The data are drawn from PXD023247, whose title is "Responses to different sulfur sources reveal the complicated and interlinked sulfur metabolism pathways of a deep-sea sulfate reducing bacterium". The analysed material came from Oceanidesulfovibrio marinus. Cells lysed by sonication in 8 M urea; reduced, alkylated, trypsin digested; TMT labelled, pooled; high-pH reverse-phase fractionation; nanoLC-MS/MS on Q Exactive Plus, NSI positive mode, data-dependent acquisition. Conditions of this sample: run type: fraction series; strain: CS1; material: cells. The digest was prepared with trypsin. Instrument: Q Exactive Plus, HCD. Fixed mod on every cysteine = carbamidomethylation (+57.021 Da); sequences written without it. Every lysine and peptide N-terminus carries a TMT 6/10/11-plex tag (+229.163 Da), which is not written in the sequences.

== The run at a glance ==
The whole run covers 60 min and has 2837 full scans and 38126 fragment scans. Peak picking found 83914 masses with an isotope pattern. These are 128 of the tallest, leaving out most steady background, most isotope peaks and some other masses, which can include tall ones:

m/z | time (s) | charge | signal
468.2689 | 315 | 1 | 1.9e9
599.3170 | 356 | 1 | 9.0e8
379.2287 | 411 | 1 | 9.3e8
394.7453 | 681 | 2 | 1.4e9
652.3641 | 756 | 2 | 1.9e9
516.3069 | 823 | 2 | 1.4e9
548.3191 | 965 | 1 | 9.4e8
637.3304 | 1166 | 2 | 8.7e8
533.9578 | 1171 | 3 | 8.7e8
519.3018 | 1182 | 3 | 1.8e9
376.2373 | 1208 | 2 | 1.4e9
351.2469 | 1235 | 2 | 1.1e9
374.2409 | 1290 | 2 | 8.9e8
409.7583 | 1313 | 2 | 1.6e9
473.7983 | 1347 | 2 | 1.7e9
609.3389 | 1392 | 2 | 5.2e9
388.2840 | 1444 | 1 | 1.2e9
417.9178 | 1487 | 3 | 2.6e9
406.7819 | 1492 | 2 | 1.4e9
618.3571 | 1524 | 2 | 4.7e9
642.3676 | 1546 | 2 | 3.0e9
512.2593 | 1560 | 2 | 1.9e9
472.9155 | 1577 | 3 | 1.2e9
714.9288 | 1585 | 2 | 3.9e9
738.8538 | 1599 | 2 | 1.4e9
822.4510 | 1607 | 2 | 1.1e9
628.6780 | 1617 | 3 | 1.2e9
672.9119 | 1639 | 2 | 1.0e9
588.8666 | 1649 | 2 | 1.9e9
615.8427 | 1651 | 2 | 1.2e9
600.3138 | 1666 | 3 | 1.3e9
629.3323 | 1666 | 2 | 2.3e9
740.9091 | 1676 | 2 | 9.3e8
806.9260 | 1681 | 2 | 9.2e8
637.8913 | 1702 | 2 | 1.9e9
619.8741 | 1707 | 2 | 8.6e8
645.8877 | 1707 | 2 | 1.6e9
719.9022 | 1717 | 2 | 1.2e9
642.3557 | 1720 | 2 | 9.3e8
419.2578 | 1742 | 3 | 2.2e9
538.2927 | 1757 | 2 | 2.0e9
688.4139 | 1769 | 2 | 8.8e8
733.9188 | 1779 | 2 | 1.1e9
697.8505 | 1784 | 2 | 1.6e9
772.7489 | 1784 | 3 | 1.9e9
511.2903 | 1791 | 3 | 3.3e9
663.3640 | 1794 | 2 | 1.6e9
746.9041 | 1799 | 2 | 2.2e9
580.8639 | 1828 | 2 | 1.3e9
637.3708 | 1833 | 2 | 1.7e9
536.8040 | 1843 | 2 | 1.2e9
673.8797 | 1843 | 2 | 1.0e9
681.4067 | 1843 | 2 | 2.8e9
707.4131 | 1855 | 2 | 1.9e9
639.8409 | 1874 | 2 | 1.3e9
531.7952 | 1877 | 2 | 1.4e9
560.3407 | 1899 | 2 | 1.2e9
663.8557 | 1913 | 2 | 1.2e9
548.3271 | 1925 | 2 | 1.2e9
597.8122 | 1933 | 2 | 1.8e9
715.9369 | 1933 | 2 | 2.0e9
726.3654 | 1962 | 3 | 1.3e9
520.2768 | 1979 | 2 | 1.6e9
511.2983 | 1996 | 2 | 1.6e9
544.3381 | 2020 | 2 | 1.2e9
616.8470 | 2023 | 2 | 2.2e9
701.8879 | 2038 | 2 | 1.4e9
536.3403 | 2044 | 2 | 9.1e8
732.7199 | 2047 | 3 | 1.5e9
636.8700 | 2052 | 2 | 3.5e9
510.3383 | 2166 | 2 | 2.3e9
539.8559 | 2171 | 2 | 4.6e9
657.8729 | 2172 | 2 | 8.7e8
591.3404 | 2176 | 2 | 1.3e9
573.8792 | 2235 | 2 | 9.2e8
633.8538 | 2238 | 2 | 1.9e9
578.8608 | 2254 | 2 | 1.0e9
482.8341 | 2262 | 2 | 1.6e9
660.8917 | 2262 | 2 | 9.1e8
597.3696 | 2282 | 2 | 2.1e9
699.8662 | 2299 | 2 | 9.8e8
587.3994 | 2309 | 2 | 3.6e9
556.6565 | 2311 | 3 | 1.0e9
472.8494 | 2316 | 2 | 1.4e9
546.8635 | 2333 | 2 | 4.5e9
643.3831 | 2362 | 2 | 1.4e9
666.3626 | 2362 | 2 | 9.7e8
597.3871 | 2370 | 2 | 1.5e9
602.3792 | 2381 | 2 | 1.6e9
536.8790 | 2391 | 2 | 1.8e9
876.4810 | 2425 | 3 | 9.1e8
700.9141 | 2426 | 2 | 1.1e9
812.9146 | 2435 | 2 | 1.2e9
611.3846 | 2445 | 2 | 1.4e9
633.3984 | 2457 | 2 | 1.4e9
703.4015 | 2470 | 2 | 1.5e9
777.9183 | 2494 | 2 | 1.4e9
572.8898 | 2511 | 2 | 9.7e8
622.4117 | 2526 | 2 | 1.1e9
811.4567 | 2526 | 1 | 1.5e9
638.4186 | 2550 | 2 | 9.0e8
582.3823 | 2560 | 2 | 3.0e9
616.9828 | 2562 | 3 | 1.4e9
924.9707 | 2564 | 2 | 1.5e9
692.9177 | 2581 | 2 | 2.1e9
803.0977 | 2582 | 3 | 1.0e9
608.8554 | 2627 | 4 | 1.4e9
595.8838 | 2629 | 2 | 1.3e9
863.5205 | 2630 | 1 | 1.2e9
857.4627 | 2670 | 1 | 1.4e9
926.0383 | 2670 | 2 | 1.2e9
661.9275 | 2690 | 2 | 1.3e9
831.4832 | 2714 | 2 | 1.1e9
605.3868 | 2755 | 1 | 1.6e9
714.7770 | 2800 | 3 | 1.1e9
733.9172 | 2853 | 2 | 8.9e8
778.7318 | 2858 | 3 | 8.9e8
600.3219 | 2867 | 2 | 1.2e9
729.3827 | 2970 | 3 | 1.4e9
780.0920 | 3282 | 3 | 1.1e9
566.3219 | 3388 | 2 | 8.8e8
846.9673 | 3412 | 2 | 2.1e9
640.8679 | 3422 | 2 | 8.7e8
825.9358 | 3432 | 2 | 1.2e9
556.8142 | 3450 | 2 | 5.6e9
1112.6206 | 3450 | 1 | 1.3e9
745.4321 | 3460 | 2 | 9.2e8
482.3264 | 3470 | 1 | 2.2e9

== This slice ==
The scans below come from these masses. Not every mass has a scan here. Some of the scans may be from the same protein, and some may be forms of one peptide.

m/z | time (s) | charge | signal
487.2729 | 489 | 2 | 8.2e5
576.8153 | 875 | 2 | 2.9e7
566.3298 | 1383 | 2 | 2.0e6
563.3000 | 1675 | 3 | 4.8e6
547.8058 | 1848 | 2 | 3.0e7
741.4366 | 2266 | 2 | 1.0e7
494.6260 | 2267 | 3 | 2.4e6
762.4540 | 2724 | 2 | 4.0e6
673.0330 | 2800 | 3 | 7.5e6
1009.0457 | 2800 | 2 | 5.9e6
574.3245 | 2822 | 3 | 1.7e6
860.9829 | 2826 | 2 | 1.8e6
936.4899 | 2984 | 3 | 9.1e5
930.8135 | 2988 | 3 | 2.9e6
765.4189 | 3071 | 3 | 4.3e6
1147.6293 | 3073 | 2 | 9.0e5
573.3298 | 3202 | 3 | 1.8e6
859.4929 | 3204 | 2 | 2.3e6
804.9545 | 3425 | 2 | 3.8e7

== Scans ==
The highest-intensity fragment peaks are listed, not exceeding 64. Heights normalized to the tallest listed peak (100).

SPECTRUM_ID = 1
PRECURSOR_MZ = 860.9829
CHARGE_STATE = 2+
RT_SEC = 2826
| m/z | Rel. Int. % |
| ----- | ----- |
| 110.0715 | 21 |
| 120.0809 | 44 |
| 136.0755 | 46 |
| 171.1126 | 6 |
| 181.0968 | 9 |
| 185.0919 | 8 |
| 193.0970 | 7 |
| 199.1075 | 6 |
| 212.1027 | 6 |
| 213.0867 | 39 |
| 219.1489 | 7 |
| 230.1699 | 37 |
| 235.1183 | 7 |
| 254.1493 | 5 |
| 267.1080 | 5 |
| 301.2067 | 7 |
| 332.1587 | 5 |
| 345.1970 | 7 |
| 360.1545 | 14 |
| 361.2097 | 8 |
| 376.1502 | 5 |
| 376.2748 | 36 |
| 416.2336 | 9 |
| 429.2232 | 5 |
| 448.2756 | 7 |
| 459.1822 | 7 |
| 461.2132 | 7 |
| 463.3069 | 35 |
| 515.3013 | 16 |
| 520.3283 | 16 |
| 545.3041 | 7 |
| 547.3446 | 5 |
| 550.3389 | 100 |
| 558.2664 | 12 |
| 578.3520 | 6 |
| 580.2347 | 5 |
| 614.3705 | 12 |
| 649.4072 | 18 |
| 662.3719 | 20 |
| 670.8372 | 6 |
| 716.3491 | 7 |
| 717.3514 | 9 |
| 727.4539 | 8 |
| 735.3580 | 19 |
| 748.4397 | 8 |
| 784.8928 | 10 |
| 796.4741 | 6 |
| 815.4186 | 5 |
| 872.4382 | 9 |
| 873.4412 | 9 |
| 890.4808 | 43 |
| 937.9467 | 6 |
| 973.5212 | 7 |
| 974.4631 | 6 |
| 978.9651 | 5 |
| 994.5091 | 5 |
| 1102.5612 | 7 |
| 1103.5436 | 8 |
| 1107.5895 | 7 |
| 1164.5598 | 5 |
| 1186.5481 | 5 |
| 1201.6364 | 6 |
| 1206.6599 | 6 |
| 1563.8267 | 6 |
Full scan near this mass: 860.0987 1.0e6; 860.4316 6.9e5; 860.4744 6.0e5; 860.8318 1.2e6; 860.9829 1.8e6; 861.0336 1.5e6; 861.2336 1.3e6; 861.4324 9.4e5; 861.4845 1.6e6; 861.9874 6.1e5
Peaks accounted for: 376.2748 y1 +K, 520.3283 y3 +SG, 748.4397 y5 +LD, 994.5091 y7 +MD, 1107.5895 y8 +L, 1206.6599 y9 +V, 345.1970 b1 +D, 416.2336 b2 +A, 515.3013 b3 +V, 614.3705 b4 +V, 727.4539 b5 +L, 973.5212 b7 +MD, 1201.6364 b9 +LD, 230.1699 whole tag
Assignment: DAVVLMDLDSGK (98%)
Protein: FtsX-like permease family protein (E8L03_00580, A0ABX6NA86)

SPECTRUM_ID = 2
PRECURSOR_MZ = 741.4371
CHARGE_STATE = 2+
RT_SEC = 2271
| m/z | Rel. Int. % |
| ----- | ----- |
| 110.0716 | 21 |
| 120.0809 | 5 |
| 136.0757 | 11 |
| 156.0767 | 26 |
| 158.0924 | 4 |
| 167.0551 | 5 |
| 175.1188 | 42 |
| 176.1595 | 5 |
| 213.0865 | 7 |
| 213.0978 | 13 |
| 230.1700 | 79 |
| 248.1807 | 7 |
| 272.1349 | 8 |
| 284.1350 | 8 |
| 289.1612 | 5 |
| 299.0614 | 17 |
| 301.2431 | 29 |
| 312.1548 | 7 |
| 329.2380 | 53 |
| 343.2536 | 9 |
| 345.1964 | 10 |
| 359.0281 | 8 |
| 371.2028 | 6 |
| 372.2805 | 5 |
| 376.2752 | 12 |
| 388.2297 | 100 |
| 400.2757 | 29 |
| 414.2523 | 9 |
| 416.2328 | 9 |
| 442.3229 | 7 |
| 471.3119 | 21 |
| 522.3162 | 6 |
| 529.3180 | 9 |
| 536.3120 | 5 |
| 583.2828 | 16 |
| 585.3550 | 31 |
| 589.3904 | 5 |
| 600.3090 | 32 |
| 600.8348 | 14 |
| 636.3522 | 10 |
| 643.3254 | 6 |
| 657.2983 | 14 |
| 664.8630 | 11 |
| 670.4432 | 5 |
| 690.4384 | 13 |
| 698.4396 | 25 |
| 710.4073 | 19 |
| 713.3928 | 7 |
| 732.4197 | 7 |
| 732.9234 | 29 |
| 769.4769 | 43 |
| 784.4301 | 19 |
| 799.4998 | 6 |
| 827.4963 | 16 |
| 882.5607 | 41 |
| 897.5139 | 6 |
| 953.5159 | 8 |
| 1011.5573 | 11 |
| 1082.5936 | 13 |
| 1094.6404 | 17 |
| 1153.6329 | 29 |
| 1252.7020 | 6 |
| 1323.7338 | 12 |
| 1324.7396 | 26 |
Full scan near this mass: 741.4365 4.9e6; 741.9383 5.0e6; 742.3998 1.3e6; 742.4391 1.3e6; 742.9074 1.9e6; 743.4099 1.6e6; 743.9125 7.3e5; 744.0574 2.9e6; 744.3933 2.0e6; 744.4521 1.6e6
Peaks accounted for: 175.1188 y1 +R, 289.1612 y2 +N, 388.2297 y3 +V, 600.3090 y5 +PD, 713.3928 y6 +I, 784.4301 y7 +A, 897.5139 y8 +I, 1011.5573 y9 +N, 1082.5936 y10 +A, 1153.6329 y11 +A, 329.2380 b1 +V, 400.2757 b2 +A, 471.3119 b3 +A, 585.3550 b4 +N, 698.4396 b5 +I, 769.4769 b6 +A, 882.5607 b7 +I, 1094.6404 b9 +PD, 158.0924 y1-NH3, 272.1349 y2-NH3, 371.2028 y3-NH3, 583.2828 y5-NH3, 301.2431 a1, 372.2805 a2, 670.4432 a5, 732.9234 precursor-NH3++, 213.0865 int. PD, 312.1548 int. PDV, 230.1700 whole tag
Assignment: VAANIAIPDVNR (99%)
Protein: FtsX-like permease family protein (E8L03_00580, A0ABX6NA86)

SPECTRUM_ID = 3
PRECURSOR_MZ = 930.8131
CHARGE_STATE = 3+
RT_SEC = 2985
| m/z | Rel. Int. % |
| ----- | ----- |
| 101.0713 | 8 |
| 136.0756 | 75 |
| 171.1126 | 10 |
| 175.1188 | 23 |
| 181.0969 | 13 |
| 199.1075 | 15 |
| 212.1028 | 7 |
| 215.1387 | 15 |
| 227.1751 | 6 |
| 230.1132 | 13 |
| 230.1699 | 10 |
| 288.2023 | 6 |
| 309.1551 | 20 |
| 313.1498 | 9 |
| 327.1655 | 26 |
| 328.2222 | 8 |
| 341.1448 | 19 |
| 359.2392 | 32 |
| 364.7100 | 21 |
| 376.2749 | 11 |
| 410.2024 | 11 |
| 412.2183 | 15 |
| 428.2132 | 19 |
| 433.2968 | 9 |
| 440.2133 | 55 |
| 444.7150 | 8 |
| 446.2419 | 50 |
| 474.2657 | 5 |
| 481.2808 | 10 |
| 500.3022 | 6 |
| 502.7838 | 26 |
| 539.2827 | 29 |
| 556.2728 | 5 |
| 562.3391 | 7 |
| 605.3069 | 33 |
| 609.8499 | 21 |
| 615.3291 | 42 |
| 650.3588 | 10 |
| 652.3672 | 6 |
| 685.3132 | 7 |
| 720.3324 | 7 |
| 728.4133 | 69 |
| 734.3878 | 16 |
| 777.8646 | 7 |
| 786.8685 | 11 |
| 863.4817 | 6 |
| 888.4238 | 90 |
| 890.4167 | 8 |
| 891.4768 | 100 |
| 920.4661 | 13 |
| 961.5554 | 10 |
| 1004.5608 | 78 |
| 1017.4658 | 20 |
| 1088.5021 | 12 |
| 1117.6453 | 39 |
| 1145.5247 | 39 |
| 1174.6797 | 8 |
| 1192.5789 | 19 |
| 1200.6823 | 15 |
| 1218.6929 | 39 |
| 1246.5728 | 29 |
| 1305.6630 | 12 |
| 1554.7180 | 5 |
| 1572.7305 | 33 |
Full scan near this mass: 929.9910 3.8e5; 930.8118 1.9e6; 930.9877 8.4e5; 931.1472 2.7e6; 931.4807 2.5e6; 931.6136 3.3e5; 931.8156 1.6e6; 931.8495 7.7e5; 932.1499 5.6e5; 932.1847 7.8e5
Peaks accounted for: 175.1188 y1 +R, 288.2023 y2 +L, 359.2392 y3 +A, 474.2657 y4 +D, 605.3069 y5 +M, 720.3324 y6 +D, 888.4238 y8 +PA, 444.7150 y8++, 1017.4658 y9 +E, 1088.5021 y10 +A, 1145.5247 y11 +G, 1246.5728 y12 +T, 1572.7305 y15 +PTQ, 786.8685 y15++, 500.3022 b3 +AAQ, 615.3291 b4 +D, 728.4133 b5 +L, 891.4768 b6 +Y, 1004.5608 b7 +L, 1117.6453 b8 +L, 1218.6929 b9 +T, 1554.7180 y15-H2O, 777.8646 y15-H2O++, 1200.6823 b9-H2O, 863.4817 a6, 171.1126 int. TP-CO, 181.0969 int. TP-H2O, 199.1075 int. TP, 212.1028 int. TQ-H2O, 215.1387 int. LT, 227.1751 int. LL, 230.1132 int. TQ, 309.1551 int. PTQ-H2O, 327.1655 int. PTQ, 328.2222 int. LLT, 428.2132 int. AQDL, 556.2728 int. PTQTGA, 101.0713 immonium Q, 136.0756 immonium Y, 230.1699 whole tag
Assignment: AAQDLYLLTPTQTGAEPADMDALR (99%)
Protein: Leucine-binding protein domain-containing protein (E8L03_14930, A0ABX6NIV5)

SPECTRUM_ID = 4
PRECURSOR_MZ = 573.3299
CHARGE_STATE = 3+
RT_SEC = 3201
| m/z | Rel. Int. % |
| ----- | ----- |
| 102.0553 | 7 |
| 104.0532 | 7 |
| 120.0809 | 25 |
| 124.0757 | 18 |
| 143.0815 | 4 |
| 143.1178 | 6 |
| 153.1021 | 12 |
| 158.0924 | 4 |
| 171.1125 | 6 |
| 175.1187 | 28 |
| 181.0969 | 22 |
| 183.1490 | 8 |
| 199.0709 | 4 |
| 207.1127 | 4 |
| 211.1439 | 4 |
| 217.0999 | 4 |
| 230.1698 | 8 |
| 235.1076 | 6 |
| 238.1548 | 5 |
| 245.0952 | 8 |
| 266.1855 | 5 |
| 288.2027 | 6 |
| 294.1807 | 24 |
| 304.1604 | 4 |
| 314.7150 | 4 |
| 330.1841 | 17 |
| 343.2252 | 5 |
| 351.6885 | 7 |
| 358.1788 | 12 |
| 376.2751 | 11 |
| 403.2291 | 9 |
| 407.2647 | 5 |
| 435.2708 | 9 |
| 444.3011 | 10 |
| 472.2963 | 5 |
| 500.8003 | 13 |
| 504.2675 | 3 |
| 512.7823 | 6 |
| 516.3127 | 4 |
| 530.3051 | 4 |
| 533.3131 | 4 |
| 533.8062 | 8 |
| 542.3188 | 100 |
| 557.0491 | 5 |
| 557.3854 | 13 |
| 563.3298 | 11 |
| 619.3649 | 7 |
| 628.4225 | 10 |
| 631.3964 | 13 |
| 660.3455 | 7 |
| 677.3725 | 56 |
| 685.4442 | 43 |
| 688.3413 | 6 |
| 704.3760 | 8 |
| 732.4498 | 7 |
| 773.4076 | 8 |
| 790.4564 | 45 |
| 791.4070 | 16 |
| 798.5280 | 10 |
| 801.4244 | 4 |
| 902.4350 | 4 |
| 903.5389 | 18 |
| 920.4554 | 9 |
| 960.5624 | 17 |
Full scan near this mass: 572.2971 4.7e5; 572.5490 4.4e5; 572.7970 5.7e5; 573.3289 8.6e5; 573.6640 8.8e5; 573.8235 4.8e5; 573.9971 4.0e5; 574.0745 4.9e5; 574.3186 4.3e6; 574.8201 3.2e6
Peaks accounted for: 175.1187 y1 +R, 304.1604 y2 +E, 403.2291 y3 +V, 516.3127 y4 +I, 704.3760 y6 +MG, 791.4070 y7 +S, 920.4554 y8 +E, 444.3011 b2 +TL, 557.3854 b3 +I, 628.4225 b4 +A, 685.4442 b5 +G, 798.5280 b6 +L, 158.0924 y1-NH3, 902.4350 y8-H2O, 102.0553 immonium E, 104.0532 immonium M, 230.1698 whole tag
Assignment: TLIAGLESMGIVER (99%)
Protein: MarR family transcriptional regulator (E8L03_19165, A0ABX6NMI5)

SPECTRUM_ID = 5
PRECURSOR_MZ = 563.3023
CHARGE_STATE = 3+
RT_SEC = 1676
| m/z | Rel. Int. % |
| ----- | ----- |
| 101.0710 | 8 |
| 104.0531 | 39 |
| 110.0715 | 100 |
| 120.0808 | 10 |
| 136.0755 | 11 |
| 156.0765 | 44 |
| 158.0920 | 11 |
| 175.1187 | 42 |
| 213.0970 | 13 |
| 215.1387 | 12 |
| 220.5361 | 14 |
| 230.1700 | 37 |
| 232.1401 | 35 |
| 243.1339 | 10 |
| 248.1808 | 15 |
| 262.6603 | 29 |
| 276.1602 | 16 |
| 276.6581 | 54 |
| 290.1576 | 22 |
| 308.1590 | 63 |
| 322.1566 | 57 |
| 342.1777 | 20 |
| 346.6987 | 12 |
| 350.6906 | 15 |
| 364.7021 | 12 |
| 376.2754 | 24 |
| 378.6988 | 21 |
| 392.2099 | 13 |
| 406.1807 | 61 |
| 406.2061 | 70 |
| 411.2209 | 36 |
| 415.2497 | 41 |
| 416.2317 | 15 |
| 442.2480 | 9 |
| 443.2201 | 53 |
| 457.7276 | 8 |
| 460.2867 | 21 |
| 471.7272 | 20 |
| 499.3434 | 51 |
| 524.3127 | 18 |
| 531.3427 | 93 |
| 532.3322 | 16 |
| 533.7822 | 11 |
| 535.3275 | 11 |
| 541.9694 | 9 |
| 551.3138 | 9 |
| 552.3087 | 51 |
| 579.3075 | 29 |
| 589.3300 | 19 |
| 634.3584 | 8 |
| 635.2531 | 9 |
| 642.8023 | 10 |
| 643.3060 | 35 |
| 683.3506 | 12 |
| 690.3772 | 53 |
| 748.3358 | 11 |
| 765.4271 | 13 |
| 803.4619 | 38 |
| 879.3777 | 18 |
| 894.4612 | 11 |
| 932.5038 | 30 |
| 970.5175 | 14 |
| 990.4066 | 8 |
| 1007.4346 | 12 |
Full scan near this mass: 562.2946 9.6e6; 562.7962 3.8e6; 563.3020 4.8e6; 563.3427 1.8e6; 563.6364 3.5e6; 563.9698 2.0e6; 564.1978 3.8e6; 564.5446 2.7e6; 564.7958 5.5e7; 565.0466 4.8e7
Peaks accounted for: 175.1187 y1 +R, 460.2867 y4 +TLA, 589.3300 y5 +E, 690.3772 y6 +T, 803.4619 y7 +I, 932.5038 y8 +E, 643.3060 b3 +M(ox)EH, 322.1566 b3++, 378.6988 b4++ +L, 443.2201 b5++ +E, 158.0920 y1-NH3, 442.2480 b2-CH4SO, 579.3075 b3-CH4SO, 541.9694 precursor-CH4SO+++, 104.0531 immonium M, 110.0715 immonium H, 230.1700 whole tag
Assignment: M(ox)EHLEITETLAR (99%)
Protein: HPt domain-containing protein (DQK91_20160, A0A6P1ZBW0)

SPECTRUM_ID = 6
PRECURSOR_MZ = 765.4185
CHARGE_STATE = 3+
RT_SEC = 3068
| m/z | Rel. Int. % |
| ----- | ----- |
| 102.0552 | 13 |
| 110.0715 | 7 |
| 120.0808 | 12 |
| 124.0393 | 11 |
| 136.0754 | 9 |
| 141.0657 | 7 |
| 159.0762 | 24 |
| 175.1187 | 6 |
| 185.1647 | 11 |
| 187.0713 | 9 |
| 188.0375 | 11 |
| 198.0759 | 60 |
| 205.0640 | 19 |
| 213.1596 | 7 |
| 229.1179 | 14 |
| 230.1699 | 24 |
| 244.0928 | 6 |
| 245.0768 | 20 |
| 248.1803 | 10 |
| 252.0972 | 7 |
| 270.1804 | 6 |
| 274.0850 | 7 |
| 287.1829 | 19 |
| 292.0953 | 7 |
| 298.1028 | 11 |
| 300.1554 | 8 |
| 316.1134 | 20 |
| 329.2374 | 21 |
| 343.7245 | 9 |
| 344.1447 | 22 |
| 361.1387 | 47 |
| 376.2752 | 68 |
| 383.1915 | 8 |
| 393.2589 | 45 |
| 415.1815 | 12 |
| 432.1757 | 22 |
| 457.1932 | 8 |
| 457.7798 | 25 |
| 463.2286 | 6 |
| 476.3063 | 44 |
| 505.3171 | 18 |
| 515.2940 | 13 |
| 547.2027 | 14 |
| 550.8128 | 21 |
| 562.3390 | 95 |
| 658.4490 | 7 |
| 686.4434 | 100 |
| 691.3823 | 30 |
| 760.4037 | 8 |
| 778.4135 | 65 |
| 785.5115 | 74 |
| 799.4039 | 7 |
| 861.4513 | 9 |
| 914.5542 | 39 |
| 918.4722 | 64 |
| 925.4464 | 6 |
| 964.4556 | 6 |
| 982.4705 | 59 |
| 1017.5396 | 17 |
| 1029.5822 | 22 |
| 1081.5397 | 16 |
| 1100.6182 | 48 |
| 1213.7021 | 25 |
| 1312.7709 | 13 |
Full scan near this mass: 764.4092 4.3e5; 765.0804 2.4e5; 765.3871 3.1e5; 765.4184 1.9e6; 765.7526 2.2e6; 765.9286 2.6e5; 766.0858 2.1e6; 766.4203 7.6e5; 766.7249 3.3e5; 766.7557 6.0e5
Peaks accounted for: 376.2752 y1 +K, 505.3171 y2 +E, 562.3390 y3 +G, 691.3823 y4 +E, 778.4135 y5 +S, 925.4464 y6 +M(ox), 463.2286 y6++, 982.4705 y7 +G, 1081.5397 y8 +V, 861.4513 y14++, 329.2374 b1 +V, 476.3063 b2 +F, 686.4434 b4 +PI, 785.5115 b5 +V, 914.5542 b6 +E, 1029.5822 b7 +N(deam), 1100.6182 b8 +A, 1213.7021 b9 +L, 1312.7709 b10 +V, 760.4037 y5-H2O, 918.4722 y7-CH4SO, 964.4556 y7-H2O, 1017.5396 y8-CH4SO, 658.4490 a4, 159.0762 int. N(deam)A-CO, 185.1647 int. IV-CO, 187.0713 int. N(deam)A, 205.0640 int. GM(ox), 213.1596 int. IV, 229.1179 int. VE, 245.0768 int. EN(deam), 270.1804 int. LVG, 274.0850 int. GM(ox)S-H2O, 292.0953 int. GM(ox)S, 298.1028 int. EN(deam)A-H2O, 300.1554 int. N(deam)AL, 316.1134 int. EN(deam)A, 344.1447 int. VEN(deam), 415.1815 int. VEN(deam)A, 102.0552 immonium E, 120.0808 immonium F, 230.1699 whole tag
Assignment: VFPIVEN(deam)ALVGM(ox)SEGEK (99%)
Protein: Peptidyl-prolyl cis-trans isomerase (DQK91_18360, A0A6P1ZF70)

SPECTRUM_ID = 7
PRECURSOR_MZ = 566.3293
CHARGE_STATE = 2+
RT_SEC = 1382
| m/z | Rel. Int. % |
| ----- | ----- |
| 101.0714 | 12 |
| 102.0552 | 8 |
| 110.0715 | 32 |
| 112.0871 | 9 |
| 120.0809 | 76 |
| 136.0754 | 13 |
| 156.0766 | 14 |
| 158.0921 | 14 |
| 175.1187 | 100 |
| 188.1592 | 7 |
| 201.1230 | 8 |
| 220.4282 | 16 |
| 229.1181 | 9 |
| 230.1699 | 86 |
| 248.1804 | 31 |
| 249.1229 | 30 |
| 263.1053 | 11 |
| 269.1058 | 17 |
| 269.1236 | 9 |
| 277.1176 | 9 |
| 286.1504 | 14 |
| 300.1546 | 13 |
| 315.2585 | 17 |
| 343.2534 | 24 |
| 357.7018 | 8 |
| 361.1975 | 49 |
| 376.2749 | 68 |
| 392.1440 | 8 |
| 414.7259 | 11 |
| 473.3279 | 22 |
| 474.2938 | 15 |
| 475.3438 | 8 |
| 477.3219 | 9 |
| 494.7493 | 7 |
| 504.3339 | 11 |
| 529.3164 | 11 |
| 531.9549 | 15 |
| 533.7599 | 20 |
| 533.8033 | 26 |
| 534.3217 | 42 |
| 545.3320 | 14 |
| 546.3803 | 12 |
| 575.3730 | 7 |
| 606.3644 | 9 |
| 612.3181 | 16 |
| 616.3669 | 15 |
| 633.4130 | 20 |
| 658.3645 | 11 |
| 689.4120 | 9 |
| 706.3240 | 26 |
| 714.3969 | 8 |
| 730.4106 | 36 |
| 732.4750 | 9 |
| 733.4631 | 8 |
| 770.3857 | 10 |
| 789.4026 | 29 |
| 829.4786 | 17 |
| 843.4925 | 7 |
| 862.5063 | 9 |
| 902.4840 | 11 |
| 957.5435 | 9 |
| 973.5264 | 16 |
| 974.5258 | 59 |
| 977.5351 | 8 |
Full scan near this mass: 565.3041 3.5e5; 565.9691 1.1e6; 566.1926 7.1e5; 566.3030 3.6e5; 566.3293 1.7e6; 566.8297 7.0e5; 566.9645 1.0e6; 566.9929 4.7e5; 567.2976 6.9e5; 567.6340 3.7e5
Peaks accounted for: 175.1187 y1 +R, 658.3645 y6, 789.4026 y7 +M, 343.2534 b1 +L, 474.2938 b2 +M, 545.3320 b3 +A, 616.3669 b4 +A, 730.4106 b5 +N, 829.4786 b6 +V, 957.5435 b7 +Q, 158.0921 y1-NH3, 286.1504 y2-NH3, 315.2585 a1, 101.0714 immonium Q, 112.0871 immonium R-NH3, 230.1699 whole tag
Assignment: LMAANVQR (99%)
Protein: Flagellin (DQK91_16735, A0A6P1ZCE7)

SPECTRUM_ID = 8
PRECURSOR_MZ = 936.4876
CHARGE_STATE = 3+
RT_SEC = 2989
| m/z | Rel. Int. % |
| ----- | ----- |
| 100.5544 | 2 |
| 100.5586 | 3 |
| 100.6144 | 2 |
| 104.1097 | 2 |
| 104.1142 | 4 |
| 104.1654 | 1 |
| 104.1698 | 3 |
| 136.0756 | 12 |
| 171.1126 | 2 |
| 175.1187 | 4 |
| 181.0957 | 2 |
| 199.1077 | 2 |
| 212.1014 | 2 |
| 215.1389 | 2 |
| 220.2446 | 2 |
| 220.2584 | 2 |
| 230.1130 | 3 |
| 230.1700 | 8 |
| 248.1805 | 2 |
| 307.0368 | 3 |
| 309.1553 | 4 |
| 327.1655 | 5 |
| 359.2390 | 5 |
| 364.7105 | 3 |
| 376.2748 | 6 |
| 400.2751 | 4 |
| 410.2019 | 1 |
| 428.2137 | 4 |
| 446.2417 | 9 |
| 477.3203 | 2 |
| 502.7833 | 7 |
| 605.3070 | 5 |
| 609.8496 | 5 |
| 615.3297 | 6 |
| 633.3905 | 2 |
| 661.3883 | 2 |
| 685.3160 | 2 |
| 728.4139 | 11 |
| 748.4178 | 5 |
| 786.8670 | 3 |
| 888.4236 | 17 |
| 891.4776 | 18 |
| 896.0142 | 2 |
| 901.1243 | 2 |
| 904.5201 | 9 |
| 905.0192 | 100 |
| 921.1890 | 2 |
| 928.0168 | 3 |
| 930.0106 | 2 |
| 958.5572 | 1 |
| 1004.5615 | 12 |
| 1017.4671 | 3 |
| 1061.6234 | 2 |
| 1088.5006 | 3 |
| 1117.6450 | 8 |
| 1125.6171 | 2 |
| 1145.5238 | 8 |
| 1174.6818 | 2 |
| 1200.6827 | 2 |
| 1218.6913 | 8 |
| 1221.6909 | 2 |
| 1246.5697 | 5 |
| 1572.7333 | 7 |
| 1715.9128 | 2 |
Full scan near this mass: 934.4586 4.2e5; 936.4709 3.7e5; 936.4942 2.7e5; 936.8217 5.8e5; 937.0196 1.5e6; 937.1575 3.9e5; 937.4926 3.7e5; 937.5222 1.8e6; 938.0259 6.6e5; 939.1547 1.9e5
Peaks accounted for: 175.1187 y1 +R, 359.2390 y3 +AL, 605.3070 y5 +MD, 888.4236 y8 +PAD, 1017.4671 y9 +E, 1088.5006 y10 +A, 1145.5238 y11 +G, 1246.5697 y12 +T, 615.3297 b4, 728.4139 b5 +L, 891.4776 b6 +Y, 1004.5615 b7 +L, 1117.6450 b8 +L, 1218.6913 b9 +T, 1200.6827 b9-H2O, 212.1014 int. TGA-H2O, 230.1130 int. TGA, 428.2137 int. AQDL, 136.0756 immonium Y, 230.1700 whole tag
Assignment: AAQDLYLLTP(ox)TQTGAEPADMDALR via the M+1 peak (90%)
Protein: Leucine-binding protein domain-containing protein (E8L03_14930, A0ABX6NIV5)

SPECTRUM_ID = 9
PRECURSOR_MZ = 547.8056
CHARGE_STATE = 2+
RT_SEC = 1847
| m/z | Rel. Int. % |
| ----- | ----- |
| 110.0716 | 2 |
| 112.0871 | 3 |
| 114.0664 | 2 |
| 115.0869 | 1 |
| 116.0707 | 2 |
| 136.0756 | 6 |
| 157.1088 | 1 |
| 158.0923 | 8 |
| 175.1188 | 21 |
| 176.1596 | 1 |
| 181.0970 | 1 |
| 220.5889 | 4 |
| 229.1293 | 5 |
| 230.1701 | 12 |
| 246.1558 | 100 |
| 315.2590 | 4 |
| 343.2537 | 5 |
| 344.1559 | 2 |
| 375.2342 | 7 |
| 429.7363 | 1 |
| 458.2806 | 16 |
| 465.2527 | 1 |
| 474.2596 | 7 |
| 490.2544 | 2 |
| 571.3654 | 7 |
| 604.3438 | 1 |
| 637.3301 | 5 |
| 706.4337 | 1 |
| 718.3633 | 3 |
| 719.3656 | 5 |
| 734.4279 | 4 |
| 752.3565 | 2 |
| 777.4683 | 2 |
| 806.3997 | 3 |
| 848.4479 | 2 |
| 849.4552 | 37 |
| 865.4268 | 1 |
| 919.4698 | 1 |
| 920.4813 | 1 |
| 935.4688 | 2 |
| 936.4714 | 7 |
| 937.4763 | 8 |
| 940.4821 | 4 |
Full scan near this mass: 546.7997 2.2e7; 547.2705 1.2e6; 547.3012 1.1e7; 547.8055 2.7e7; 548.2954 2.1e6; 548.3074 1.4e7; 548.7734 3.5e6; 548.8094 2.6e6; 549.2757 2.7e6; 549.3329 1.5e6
Peaks accounted for: 175.1188 y1 +R, 246.1558 y2 +A, 637.3301 y5 +LYD, 752.3565 y6 +D, 343.2537 b1 +I, 458.2806 b2 +D, 571.3654 b3 +L, 734.4279 b4 +Y, 849.4552 b5 +D, 157.1088 y1-H2O, 158.0923 y1-NH3, 229.1293 y2-NH3, 344.1559 y3-NH3, 315.2590 a1, 706.4337 a4, 112.0871 immonium R-NH3, 136.0756 immonium Y, 230.1701 whole tag
Assignment: IDLYDAR (99%)
Protein: FtsX-like permease family protein (E8L03_00580, A0ABX6NA86)

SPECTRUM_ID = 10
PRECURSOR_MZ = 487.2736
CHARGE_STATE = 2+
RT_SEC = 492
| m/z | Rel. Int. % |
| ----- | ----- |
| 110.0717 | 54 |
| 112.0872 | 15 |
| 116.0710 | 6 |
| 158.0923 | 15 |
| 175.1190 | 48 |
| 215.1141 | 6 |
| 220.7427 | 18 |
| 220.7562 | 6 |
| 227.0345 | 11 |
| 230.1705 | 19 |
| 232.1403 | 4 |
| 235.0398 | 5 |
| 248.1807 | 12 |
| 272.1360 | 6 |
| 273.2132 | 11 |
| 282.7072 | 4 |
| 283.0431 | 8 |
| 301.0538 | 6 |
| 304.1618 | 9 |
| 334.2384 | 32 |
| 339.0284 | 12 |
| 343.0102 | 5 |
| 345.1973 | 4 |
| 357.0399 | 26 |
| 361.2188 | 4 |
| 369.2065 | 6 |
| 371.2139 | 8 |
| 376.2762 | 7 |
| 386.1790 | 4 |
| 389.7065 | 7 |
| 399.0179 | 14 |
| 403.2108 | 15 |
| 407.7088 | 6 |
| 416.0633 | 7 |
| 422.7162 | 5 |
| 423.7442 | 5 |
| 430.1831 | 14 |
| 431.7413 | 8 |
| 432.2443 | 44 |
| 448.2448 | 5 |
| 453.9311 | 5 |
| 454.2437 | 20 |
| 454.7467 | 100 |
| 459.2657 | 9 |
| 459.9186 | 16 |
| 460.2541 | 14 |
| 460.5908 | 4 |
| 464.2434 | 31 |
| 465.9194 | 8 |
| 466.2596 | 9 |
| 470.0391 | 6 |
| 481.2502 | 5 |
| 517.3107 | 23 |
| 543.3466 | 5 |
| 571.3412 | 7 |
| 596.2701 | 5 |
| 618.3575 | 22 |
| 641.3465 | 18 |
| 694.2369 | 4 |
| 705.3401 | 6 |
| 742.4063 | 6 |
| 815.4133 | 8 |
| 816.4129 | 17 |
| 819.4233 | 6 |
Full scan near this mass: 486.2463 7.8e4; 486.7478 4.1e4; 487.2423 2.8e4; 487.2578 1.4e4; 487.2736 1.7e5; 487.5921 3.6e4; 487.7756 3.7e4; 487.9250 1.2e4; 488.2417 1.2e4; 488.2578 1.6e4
Peaks accounted for: 175.1190 y1 +R, 232.1403 y2 +G, 571.3412 b5, 742.4063 b8 +GGG, 158.0923 y1-NH3, 215.1141 y2-NH3, 272.1360 y3-NH3, 386.1790 y5-NH3, 543.3466 a5, 112.0872 immonium R-NH3, 230.1705 whole tag
Assignment: GGGGLGGGGR (65%)
Protein: FtsX-like permease family protein (E8L03_00580, A0ABX6NA86), if the peptide is right

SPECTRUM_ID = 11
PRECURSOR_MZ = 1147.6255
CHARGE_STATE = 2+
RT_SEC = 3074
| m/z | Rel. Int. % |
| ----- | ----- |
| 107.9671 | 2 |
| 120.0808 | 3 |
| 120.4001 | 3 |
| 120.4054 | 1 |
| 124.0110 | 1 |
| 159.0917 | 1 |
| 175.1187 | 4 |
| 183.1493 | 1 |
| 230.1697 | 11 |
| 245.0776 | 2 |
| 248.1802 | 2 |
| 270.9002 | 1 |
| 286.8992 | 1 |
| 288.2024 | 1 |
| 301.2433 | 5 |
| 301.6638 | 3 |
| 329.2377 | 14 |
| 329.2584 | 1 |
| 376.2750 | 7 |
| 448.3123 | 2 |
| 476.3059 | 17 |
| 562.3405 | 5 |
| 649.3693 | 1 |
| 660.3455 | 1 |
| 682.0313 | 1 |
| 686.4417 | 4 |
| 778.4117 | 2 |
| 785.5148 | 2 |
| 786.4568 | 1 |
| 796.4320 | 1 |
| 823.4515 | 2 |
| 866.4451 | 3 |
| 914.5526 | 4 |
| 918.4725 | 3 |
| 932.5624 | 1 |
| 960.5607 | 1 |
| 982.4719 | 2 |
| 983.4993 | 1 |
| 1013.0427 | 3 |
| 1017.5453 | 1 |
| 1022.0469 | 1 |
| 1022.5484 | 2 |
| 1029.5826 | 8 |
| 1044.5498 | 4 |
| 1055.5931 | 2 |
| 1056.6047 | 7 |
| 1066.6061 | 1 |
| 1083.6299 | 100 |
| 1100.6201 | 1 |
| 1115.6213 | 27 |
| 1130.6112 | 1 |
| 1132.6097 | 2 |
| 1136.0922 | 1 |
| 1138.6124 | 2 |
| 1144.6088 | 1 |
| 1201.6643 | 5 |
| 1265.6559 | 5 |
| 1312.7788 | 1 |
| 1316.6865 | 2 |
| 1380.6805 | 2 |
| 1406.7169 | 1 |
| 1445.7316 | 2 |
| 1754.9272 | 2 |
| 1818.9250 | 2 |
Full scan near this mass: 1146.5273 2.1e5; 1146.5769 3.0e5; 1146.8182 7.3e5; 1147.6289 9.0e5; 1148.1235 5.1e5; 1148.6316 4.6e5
Same neutral mass as scan 6, in a different charge state and at about the same time. Recurring here: scan 6's b6, b7, b8, b10, y1, y3, y5 and y7.
Peaks accounted for: 376.2750 y1 +K, 562.3405 y3 +GE, 778.4117 y5 +SE, 982.4719 y7 +GM(ox), 1265.6559 y10 +ALV, 1380.6805 y11 +N(deam), 1818.9250 y15, 983.4993 y16++ +F, 329.2377 b1 +V, 476.3059 b2 +F, 686.4417 b4 +PI, 785.5148 b5 +V, 914.5526 b6 +E, 1029.5826 b7 +N(deam), 1100.6201 b8 +A, 1312.7788 b10 +LV, 918.4725 y7-CH4SO, 1017.5453 y8-CH4SO, 1201.6643 y10-CH4SO, 1316.6865 y11-CH4SO, 1445.7316 y12-CH4SO, 1754.9272 y15-CH4SO, 301.2433 a1, 448.3123 a2, 1115.6213 precursor-CH4SO++, 1138.6124 precursor-H2O++, 120.0808 immonium F, 230.1697 whole tag
Assignment: VFPIVEN(deam)ALVGM(ox)SEGEK (98%)
Protein: Peptidyl-prolyl cis-trans isomerase (DQK91_18360, A0A6P1ZF70)

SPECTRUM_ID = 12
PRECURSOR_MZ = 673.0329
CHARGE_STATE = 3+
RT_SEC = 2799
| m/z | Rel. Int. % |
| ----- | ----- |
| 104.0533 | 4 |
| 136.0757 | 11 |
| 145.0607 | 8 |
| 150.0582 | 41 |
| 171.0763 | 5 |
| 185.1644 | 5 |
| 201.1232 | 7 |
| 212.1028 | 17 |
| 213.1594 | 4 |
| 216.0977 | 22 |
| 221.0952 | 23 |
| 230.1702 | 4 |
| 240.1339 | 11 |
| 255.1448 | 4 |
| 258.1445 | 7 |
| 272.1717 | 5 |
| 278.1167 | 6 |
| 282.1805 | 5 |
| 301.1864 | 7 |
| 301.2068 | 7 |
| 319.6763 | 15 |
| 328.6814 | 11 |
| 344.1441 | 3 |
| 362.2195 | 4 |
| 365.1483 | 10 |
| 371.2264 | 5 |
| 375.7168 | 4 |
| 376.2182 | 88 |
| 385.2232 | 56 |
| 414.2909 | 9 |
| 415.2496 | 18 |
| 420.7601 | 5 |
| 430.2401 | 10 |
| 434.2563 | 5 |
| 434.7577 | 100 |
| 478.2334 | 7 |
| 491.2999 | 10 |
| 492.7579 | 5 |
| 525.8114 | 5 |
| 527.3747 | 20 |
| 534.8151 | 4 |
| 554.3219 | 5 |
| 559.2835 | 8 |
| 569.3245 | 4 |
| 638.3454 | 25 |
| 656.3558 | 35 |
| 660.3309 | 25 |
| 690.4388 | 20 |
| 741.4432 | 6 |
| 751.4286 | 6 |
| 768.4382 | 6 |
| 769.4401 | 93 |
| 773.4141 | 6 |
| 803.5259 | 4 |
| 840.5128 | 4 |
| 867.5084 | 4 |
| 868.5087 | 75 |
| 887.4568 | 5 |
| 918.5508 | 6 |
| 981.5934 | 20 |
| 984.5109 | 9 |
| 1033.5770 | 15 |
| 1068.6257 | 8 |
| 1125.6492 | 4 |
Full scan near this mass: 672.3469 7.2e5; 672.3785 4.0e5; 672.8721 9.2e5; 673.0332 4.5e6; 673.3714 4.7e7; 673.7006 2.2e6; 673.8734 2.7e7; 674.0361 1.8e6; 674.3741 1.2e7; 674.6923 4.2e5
Peaks accounted for: 272.1717 y2 +PR, 430.2401 y4 +SA, 559.2835 y5 +E, 660.3309 y6 +T, 773.4141 y7 +I, 887.4568 y8 +N, 984.5109 y9 +P, 492.7579 y9++, 301.2068 b1 +A, 414.2909 b2 +L, 527.3747 b3 +I, 690.4388 b4 +Y, 803.5259 b5 +L, 918.5508 b6 +D, 1033.5770 b7 +D, 255.1448 y2-NH3, 136.0757 immonium Y, 230.1702 whole tag
Assignment: ALIYLDDPNITESAPR (99%)
Protein: FtsX-like permease family protein (E8L03_00580, A0ABX6NA86)

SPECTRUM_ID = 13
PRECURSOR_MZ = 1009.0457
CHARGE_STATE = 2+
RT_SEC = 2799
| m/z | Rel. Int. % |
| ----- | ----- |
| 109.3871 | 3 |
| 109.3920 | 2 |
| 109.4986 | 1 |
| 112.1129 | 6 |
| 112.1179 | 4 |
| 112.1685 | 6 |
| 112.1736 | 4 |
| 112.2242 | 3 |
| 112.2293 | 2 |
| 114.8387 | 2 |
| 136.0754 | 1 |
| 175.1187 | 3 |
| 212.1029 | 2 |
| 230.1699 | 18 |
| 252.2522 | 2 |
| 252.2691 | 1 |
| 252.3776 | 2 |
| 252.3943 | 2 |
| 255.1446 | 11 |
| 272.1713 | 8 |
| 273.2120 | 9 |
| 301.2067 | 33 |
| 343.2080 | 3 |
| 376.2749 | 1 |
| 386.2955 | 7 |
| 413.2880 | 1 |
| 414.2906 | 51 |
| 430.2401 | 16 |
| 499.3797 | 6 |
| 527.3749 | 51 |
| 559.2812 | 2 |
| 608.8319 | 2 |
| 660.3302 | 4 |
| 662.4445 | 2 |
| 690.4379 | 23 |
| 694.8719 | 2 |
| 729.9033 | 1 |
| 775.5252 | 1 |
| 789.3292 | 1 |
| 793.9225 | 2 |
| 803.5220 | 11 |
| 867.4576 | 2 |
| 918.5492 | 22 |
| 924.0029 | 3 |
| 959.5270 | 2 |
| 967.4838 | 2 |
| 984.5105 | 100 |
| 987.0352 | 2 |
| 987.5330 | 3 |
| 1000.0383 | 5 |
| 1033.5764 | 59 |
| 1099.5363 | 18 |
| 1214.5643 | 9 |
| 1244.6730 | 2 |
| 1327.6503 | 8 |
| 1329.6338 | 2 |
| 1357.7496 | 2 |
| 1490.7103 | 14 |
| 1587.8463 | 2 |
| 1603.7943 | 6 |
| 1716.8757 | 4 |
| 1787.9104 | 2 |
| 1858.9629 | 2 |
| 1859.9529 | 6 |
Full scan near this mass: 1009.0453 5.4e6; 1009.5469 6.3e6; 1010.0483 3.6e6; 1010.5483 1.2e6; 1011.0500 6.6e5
Same neutral mass as scan 12, in a different charge state and at about the same time. Recurring here: scan 12's b5, b6, b7, y2, y4, y5, y6 and y9.
Peaks accounted for: 175.1187 y1 +R, 272.1713 y2 +P, 343.2080 y3 +A, 430.2401 y4 +S, 559.2812 y5 +E, 660.3302 y6 +T, 984.5105 y9 +PNI, 1099.5363 y10 +D, 1214.5643 y11 +D, 1327.6503 y12 +L, 1490.7103 y13 +Y, 1603.7943 y14 +I, 1716.8757 y15 +L, 301.2067 b1 +A, 414.2906 b2 +L, 527.3749 b3 +I, 690.4379 b4 +Y, 803.5220 b5 +L, 918.5492 b6 +D, 1033.5764 b7 +D, 1244.6730 b9 +PN, 1357.7496 b10 +I, 1587.8463 b12 +TE, 255.1446 y2-NH3, 967.4838 y9-NH3, 273.2120 a1, 386.2955 a2, 499.3797 a3, 662.4445 a4, 775.5252 a5, 1000.0383 precursor-H2O++, 212.1029 int. PN, 136.0754 immonium Y, 230.1699 whole tag
Assignment: ALIYLDDPNITESAPR (99%)
Protein: FtsX-like permease family protein (E8L03_00580, A0ABX6NA86)

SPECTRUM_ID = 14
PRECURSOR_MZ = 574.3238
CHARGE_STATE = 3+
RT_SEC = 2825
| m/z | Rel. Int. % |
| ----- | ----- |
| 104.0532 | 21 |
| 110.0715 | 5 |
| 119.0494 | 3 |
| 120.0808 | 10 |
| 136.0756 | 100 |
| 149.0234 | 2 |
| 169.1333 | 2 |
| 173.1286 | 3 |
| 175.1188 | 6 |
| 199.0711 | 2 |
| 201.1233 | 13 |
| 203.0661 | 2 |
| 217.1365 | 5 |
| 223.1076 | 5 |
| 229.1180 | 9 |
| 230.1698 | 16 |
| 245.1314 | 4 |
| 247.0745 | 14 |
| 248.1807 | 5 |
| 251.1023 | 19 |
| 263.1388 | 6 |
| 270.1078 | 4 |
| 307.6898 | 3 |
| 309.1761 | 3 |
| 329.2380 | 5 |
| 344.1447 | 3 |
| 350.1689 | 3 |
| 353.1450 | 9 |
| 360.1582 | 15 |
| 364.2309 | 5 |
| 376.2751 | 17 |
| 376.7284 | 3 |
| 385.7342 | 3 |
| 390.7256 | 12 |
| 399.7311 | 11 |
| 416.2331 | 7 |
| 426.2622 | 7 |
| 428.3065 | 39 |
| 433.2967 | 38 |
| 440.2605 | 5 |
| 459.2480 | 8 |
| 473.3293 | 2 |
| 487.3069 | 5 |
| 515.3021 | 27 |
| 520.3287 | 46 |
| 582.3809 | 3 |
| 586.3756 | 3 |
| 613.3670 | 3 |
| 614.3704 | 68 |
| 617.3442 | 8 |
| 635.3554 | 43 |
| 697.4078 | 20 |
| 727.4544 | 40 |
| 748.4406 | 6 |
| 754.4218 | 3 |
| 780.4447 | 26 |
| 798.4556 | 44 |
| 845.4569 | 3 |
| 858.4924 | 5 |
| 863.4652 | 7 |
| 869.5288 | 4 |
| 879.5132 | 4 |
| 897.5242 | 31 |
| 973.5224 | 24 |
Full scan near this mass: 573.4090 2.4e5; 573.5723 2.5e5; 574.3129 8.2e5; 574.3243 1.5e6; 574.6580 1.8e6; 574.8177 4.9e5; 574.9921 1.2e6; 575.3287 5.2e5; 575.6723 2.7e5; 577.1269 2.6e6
Same neutral mass as scan 1, at another charge and at about the same time. Recurring here: that scan's b2, b3, b4, b5, b7, y1, y3 and y5.
Peaks accounted for: 376.2751 y1 +K, 433.2967 y2 +G, 520.3287 y3 +S, 635.3554 y4 +D, 748.4406 y5 +L, 863.4652 y6 +D, 416.2331 b2 +DA, 515.3021 b3 +V, 614.3704 b4 +V, 727.4544 b5 +L, 858.4924 b6 +M, 973.5224 b7 +D, 617.3442 y4-H2O, 309.1761 y4-H2O++, 845.4569 y6-H2O, 487.3069 a3, 586.3756 a4, 201.1233 int. DL-CO, 203.0661 int. DS, 217.1365 int. LM-CO, 229.1180 int. DL, 245.1314 int. LM, 247.0745 int. MD, 344.1447 int. DLD, 360.1582 int. LMD, 104.0532 immonium M, 230.1698 whole tag
Assignment: DAVVLMDLDSGK (99%)
Protein: FtsX-like permease family protein (E8L03_00580, A0ABX6NA86)

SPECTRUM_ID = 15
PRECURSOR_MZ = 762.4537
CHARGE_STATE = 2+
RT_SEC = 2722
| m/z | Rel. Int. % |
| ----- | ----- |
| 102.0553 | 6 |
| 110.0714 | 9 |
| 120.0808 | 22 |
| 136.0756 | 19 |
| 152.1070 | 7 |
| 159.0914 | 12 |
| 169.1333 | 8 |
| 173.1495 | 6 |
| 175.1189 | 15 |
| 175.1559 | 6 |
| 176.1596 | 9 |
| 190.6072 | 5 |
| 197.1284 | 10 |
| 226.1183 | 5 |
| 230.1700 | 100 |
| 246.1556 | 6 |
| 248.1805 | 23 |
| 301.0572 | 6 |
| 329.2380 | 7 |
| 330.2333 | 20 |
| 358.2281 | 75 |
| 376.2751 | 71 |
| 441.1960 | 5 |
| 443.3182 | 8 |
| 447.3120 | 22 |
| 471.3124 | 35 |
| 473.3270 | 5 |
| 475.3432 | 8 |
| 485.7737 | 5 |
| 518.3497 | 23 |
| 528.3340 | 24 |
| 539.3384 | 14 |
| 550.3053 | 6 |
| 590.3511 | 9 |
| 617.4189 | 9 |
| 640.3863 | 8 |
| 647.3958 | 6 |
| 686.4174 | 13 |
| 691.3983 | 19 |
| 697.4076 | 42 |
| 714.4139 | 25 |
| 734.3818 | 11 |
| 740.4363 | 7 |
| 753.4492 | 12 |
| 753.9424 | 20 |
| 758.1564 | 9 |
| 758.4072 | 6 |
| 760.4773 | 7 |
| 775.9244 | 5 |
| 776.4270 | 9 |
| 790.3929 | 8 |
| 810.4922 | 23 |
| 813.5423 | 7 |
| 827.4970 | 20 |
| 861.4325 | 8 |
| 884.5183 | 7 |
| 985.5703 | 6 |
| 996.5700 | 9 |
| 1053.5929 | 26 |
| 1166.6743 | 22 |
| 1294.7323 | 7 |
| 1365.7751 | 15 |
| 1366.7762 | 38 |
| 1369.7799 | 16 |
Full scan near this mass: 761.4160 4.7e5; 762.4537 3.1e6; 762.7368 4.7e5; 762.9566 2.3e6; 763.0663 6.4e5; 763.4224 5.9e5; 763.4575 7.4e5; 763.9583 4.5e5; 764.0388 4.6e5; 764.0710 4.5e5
Peaks accounted for: 376.2751 y1 +K, 539.3384 y2 +Y, 640.3863 y3 +T, 697.4076 y4 +G, 810.4922 y5 +L, 996.5700 y6 +W, 1053.5929 y7 +G, 1166.6743 y8 +L, 358.2281 b1 +Q, 471.3124 b2 +L, 528.3340 b3 +G, 714.4139 b4 +W, 827.4970 b5 +L, 884.5183 b6 +G, 985.5703 b7 +T, 330.2333 a1, 443.3182 a2, 686.4174 a4, 753.4492 precursor-H2O++, 753.9424 precursor-NH3++, 136.0756 immonium Y, 159.0914 immonium W, 230.1700 whole tag
Assignment: QLGWLGTYK (99%)
Protein: FtsX-like permease family protein (E8L03_00580, A0ABX6NA86)

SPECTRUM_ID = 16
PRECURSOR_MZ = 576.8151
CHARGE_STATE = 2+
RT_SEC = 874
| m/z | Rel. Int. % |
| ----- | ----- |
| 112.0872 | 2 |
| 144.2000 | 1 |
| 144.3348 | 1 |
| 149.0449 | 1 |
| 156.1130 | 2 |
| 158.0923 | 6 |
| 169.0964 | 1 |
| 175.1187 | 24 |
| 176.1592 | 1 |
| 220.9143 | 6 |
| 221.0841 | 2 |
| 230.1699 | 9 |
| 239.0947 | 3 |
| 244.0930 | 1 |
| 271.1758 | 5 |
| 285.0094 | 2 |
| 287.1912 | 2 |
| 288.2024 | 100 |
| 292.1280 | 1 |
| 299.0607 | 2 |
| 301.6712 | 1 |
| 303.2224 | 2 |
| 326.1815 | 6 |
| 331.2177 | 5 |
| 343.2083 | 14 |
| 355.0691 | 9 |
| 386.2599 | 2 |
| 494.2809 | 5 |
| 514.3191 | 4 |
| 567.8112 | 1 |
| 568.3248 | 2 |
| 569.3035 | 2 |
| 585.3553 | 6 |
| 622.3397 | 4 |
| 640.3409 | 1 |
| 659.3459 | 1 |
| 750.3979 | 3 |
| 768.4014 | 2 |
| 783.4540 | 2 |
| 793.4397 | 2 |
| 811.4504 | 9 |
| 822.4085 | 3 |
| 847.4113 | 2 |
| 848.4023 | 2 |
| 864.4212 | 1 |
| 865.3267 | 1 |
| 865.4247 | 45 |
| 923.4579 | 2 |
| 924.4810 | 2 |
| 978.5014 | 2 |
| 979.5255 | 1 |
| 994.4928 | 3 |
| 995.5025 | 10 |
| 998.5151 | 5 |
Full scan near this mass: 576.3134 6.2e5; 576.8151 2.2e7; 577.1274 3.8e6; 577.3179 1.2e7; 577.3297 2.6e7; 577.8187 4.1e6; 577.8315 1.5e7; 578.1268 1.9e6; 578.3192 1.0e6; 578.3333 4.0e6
Peaks accounted for: 175.1187 y1 +R, 288.2024 y2 +L, 659.3459 y5 +QQD, 822.4085 y6 +Y, 331.2177 b1 +T, 494.2809 b2 +Y, 622.3397 b3 +Q, 750.3979 b4 +Q, 865.4247 b5 +D, 978.5014 b6 +L, 158.0923 y1-NH3, 271.1758 y2-NH3, 847.4113 b5-H2O, 848.4023 b5-NH3, 303.2224 a1, 567.8112 precursor-H2O++, 244.0930 int. QD, 292.1280 int. YQ, 112.0872 immonium R-NH3, 230.1699 whole tag
Assignment: TYQQDLR (99%)
Protein: FtsX-like permease family protein (E8L03_00580, A0ABX6NA86)
Likely interfering peptide: GVQAPEPAR [z=2] - 343.2083 y3, 386.2599 b2, 514.3191 b3, 569.3035 y5, 585.3553 b4, 640.3409 y6, 768.4014 y7, 811.4504 b6

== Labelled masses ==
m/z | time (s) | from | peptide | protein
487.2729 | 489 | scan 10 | GGGGLGGGGR (uncertain) | FtsX-like permease family protein (A0ABX6NA86), if the peptide is right
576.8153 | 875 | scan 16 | TYQQDLR | FtsX-like permease family protein (A0ABX6NA86)
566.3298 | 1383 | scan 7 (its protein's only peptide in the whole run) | LMAANVQR | Flagellin (A0A6P1ZCE7) (rests on one peptide)
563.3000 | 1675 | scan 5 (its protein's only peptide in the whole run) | M(ox)EHLEITETLAR | HPt domain-containing protein (A0A6P1ZBW0) (rests on one peptide)
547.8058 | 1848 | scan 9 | IDLYDAR | FtsX-like permease family protein (A0ABX6NA86)
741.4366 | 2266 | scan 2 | VAANIAIPDVNR | FtsX-like permease family protein (A0ABX6NA86)
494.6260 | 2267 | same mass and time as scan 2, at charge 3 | VAANIAIPDVNR | FtsX-like permease family protein (A0ABX6NA86)
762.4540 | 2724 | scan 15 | QLGWLGTYK | FtsX-like permease family protein (A0ABX6NA86)
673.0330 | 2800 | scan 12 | ALIYLDDPNITESAPR | FtsX-like permease family protein (A0ABX6NA86)
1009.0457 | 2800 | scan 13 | ALIYLDDPNITESAPR | FtsX-like permease family protein (A0ABX6NA86)
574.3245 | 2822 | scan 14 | DAVVLMDLDSGK | FtsX-like permease family protein (A0ABX6NA86)
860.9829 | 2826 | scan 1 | DAVVLMDLDSGK | FtsX-like permease family protein (A0ABX6NA86)
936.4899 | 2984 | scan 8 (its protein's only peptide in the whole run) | AAQDLYLLTP(ox)TQTGAEPADMDALR via the M+1 peak | Leucine-binding protein domain-containing protein (A0ABX6NIV5) (rests on one peptide)
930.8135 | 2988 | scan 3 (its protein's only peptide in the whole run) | AAQDLYLLTPTQTGAEPADMDALR | Leucine-binding protein domain-containing protein (A0ABX6NIV5) (rests on one peptide)
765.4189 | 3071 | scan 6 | VFPIVEN(deam)ALVGM(ox)SEGEK | Peptidyl-prolyl cis-trans isomerase (A0A6P1ZF70)
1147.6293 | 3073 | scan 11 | VFPIVEN(deam)ALVGM(ox)SEGEK | Peptidyl-prolyl cis-trans isomerase (A0A6P1ZF70)
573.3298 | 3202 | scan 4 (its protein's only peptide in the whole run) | TLIAGLESMGIVER | MarR family transcriptional regulator (A0ABX6NMI5) (rests on one peptide)
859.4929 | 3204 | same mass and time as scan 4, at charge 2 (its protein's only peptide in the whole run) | TLIAGLESMGIVER | MarR family transcriptional regulator (A0ABX6NMI5) (rests on one peptide)
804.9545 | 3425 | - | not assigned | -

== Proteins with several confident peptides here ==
- Scans 1, 2, 9, 12, 13, 14, 15 and 16: 6 peptides of FtsX-like permease family protein (E8L03_00580, A0ABX6NA86). These scans cover residues 151-162, 174-189, 337-343, 420-428, 754-760 and 1445-1456 of its 1636 residues. Scan 10 may belong here too.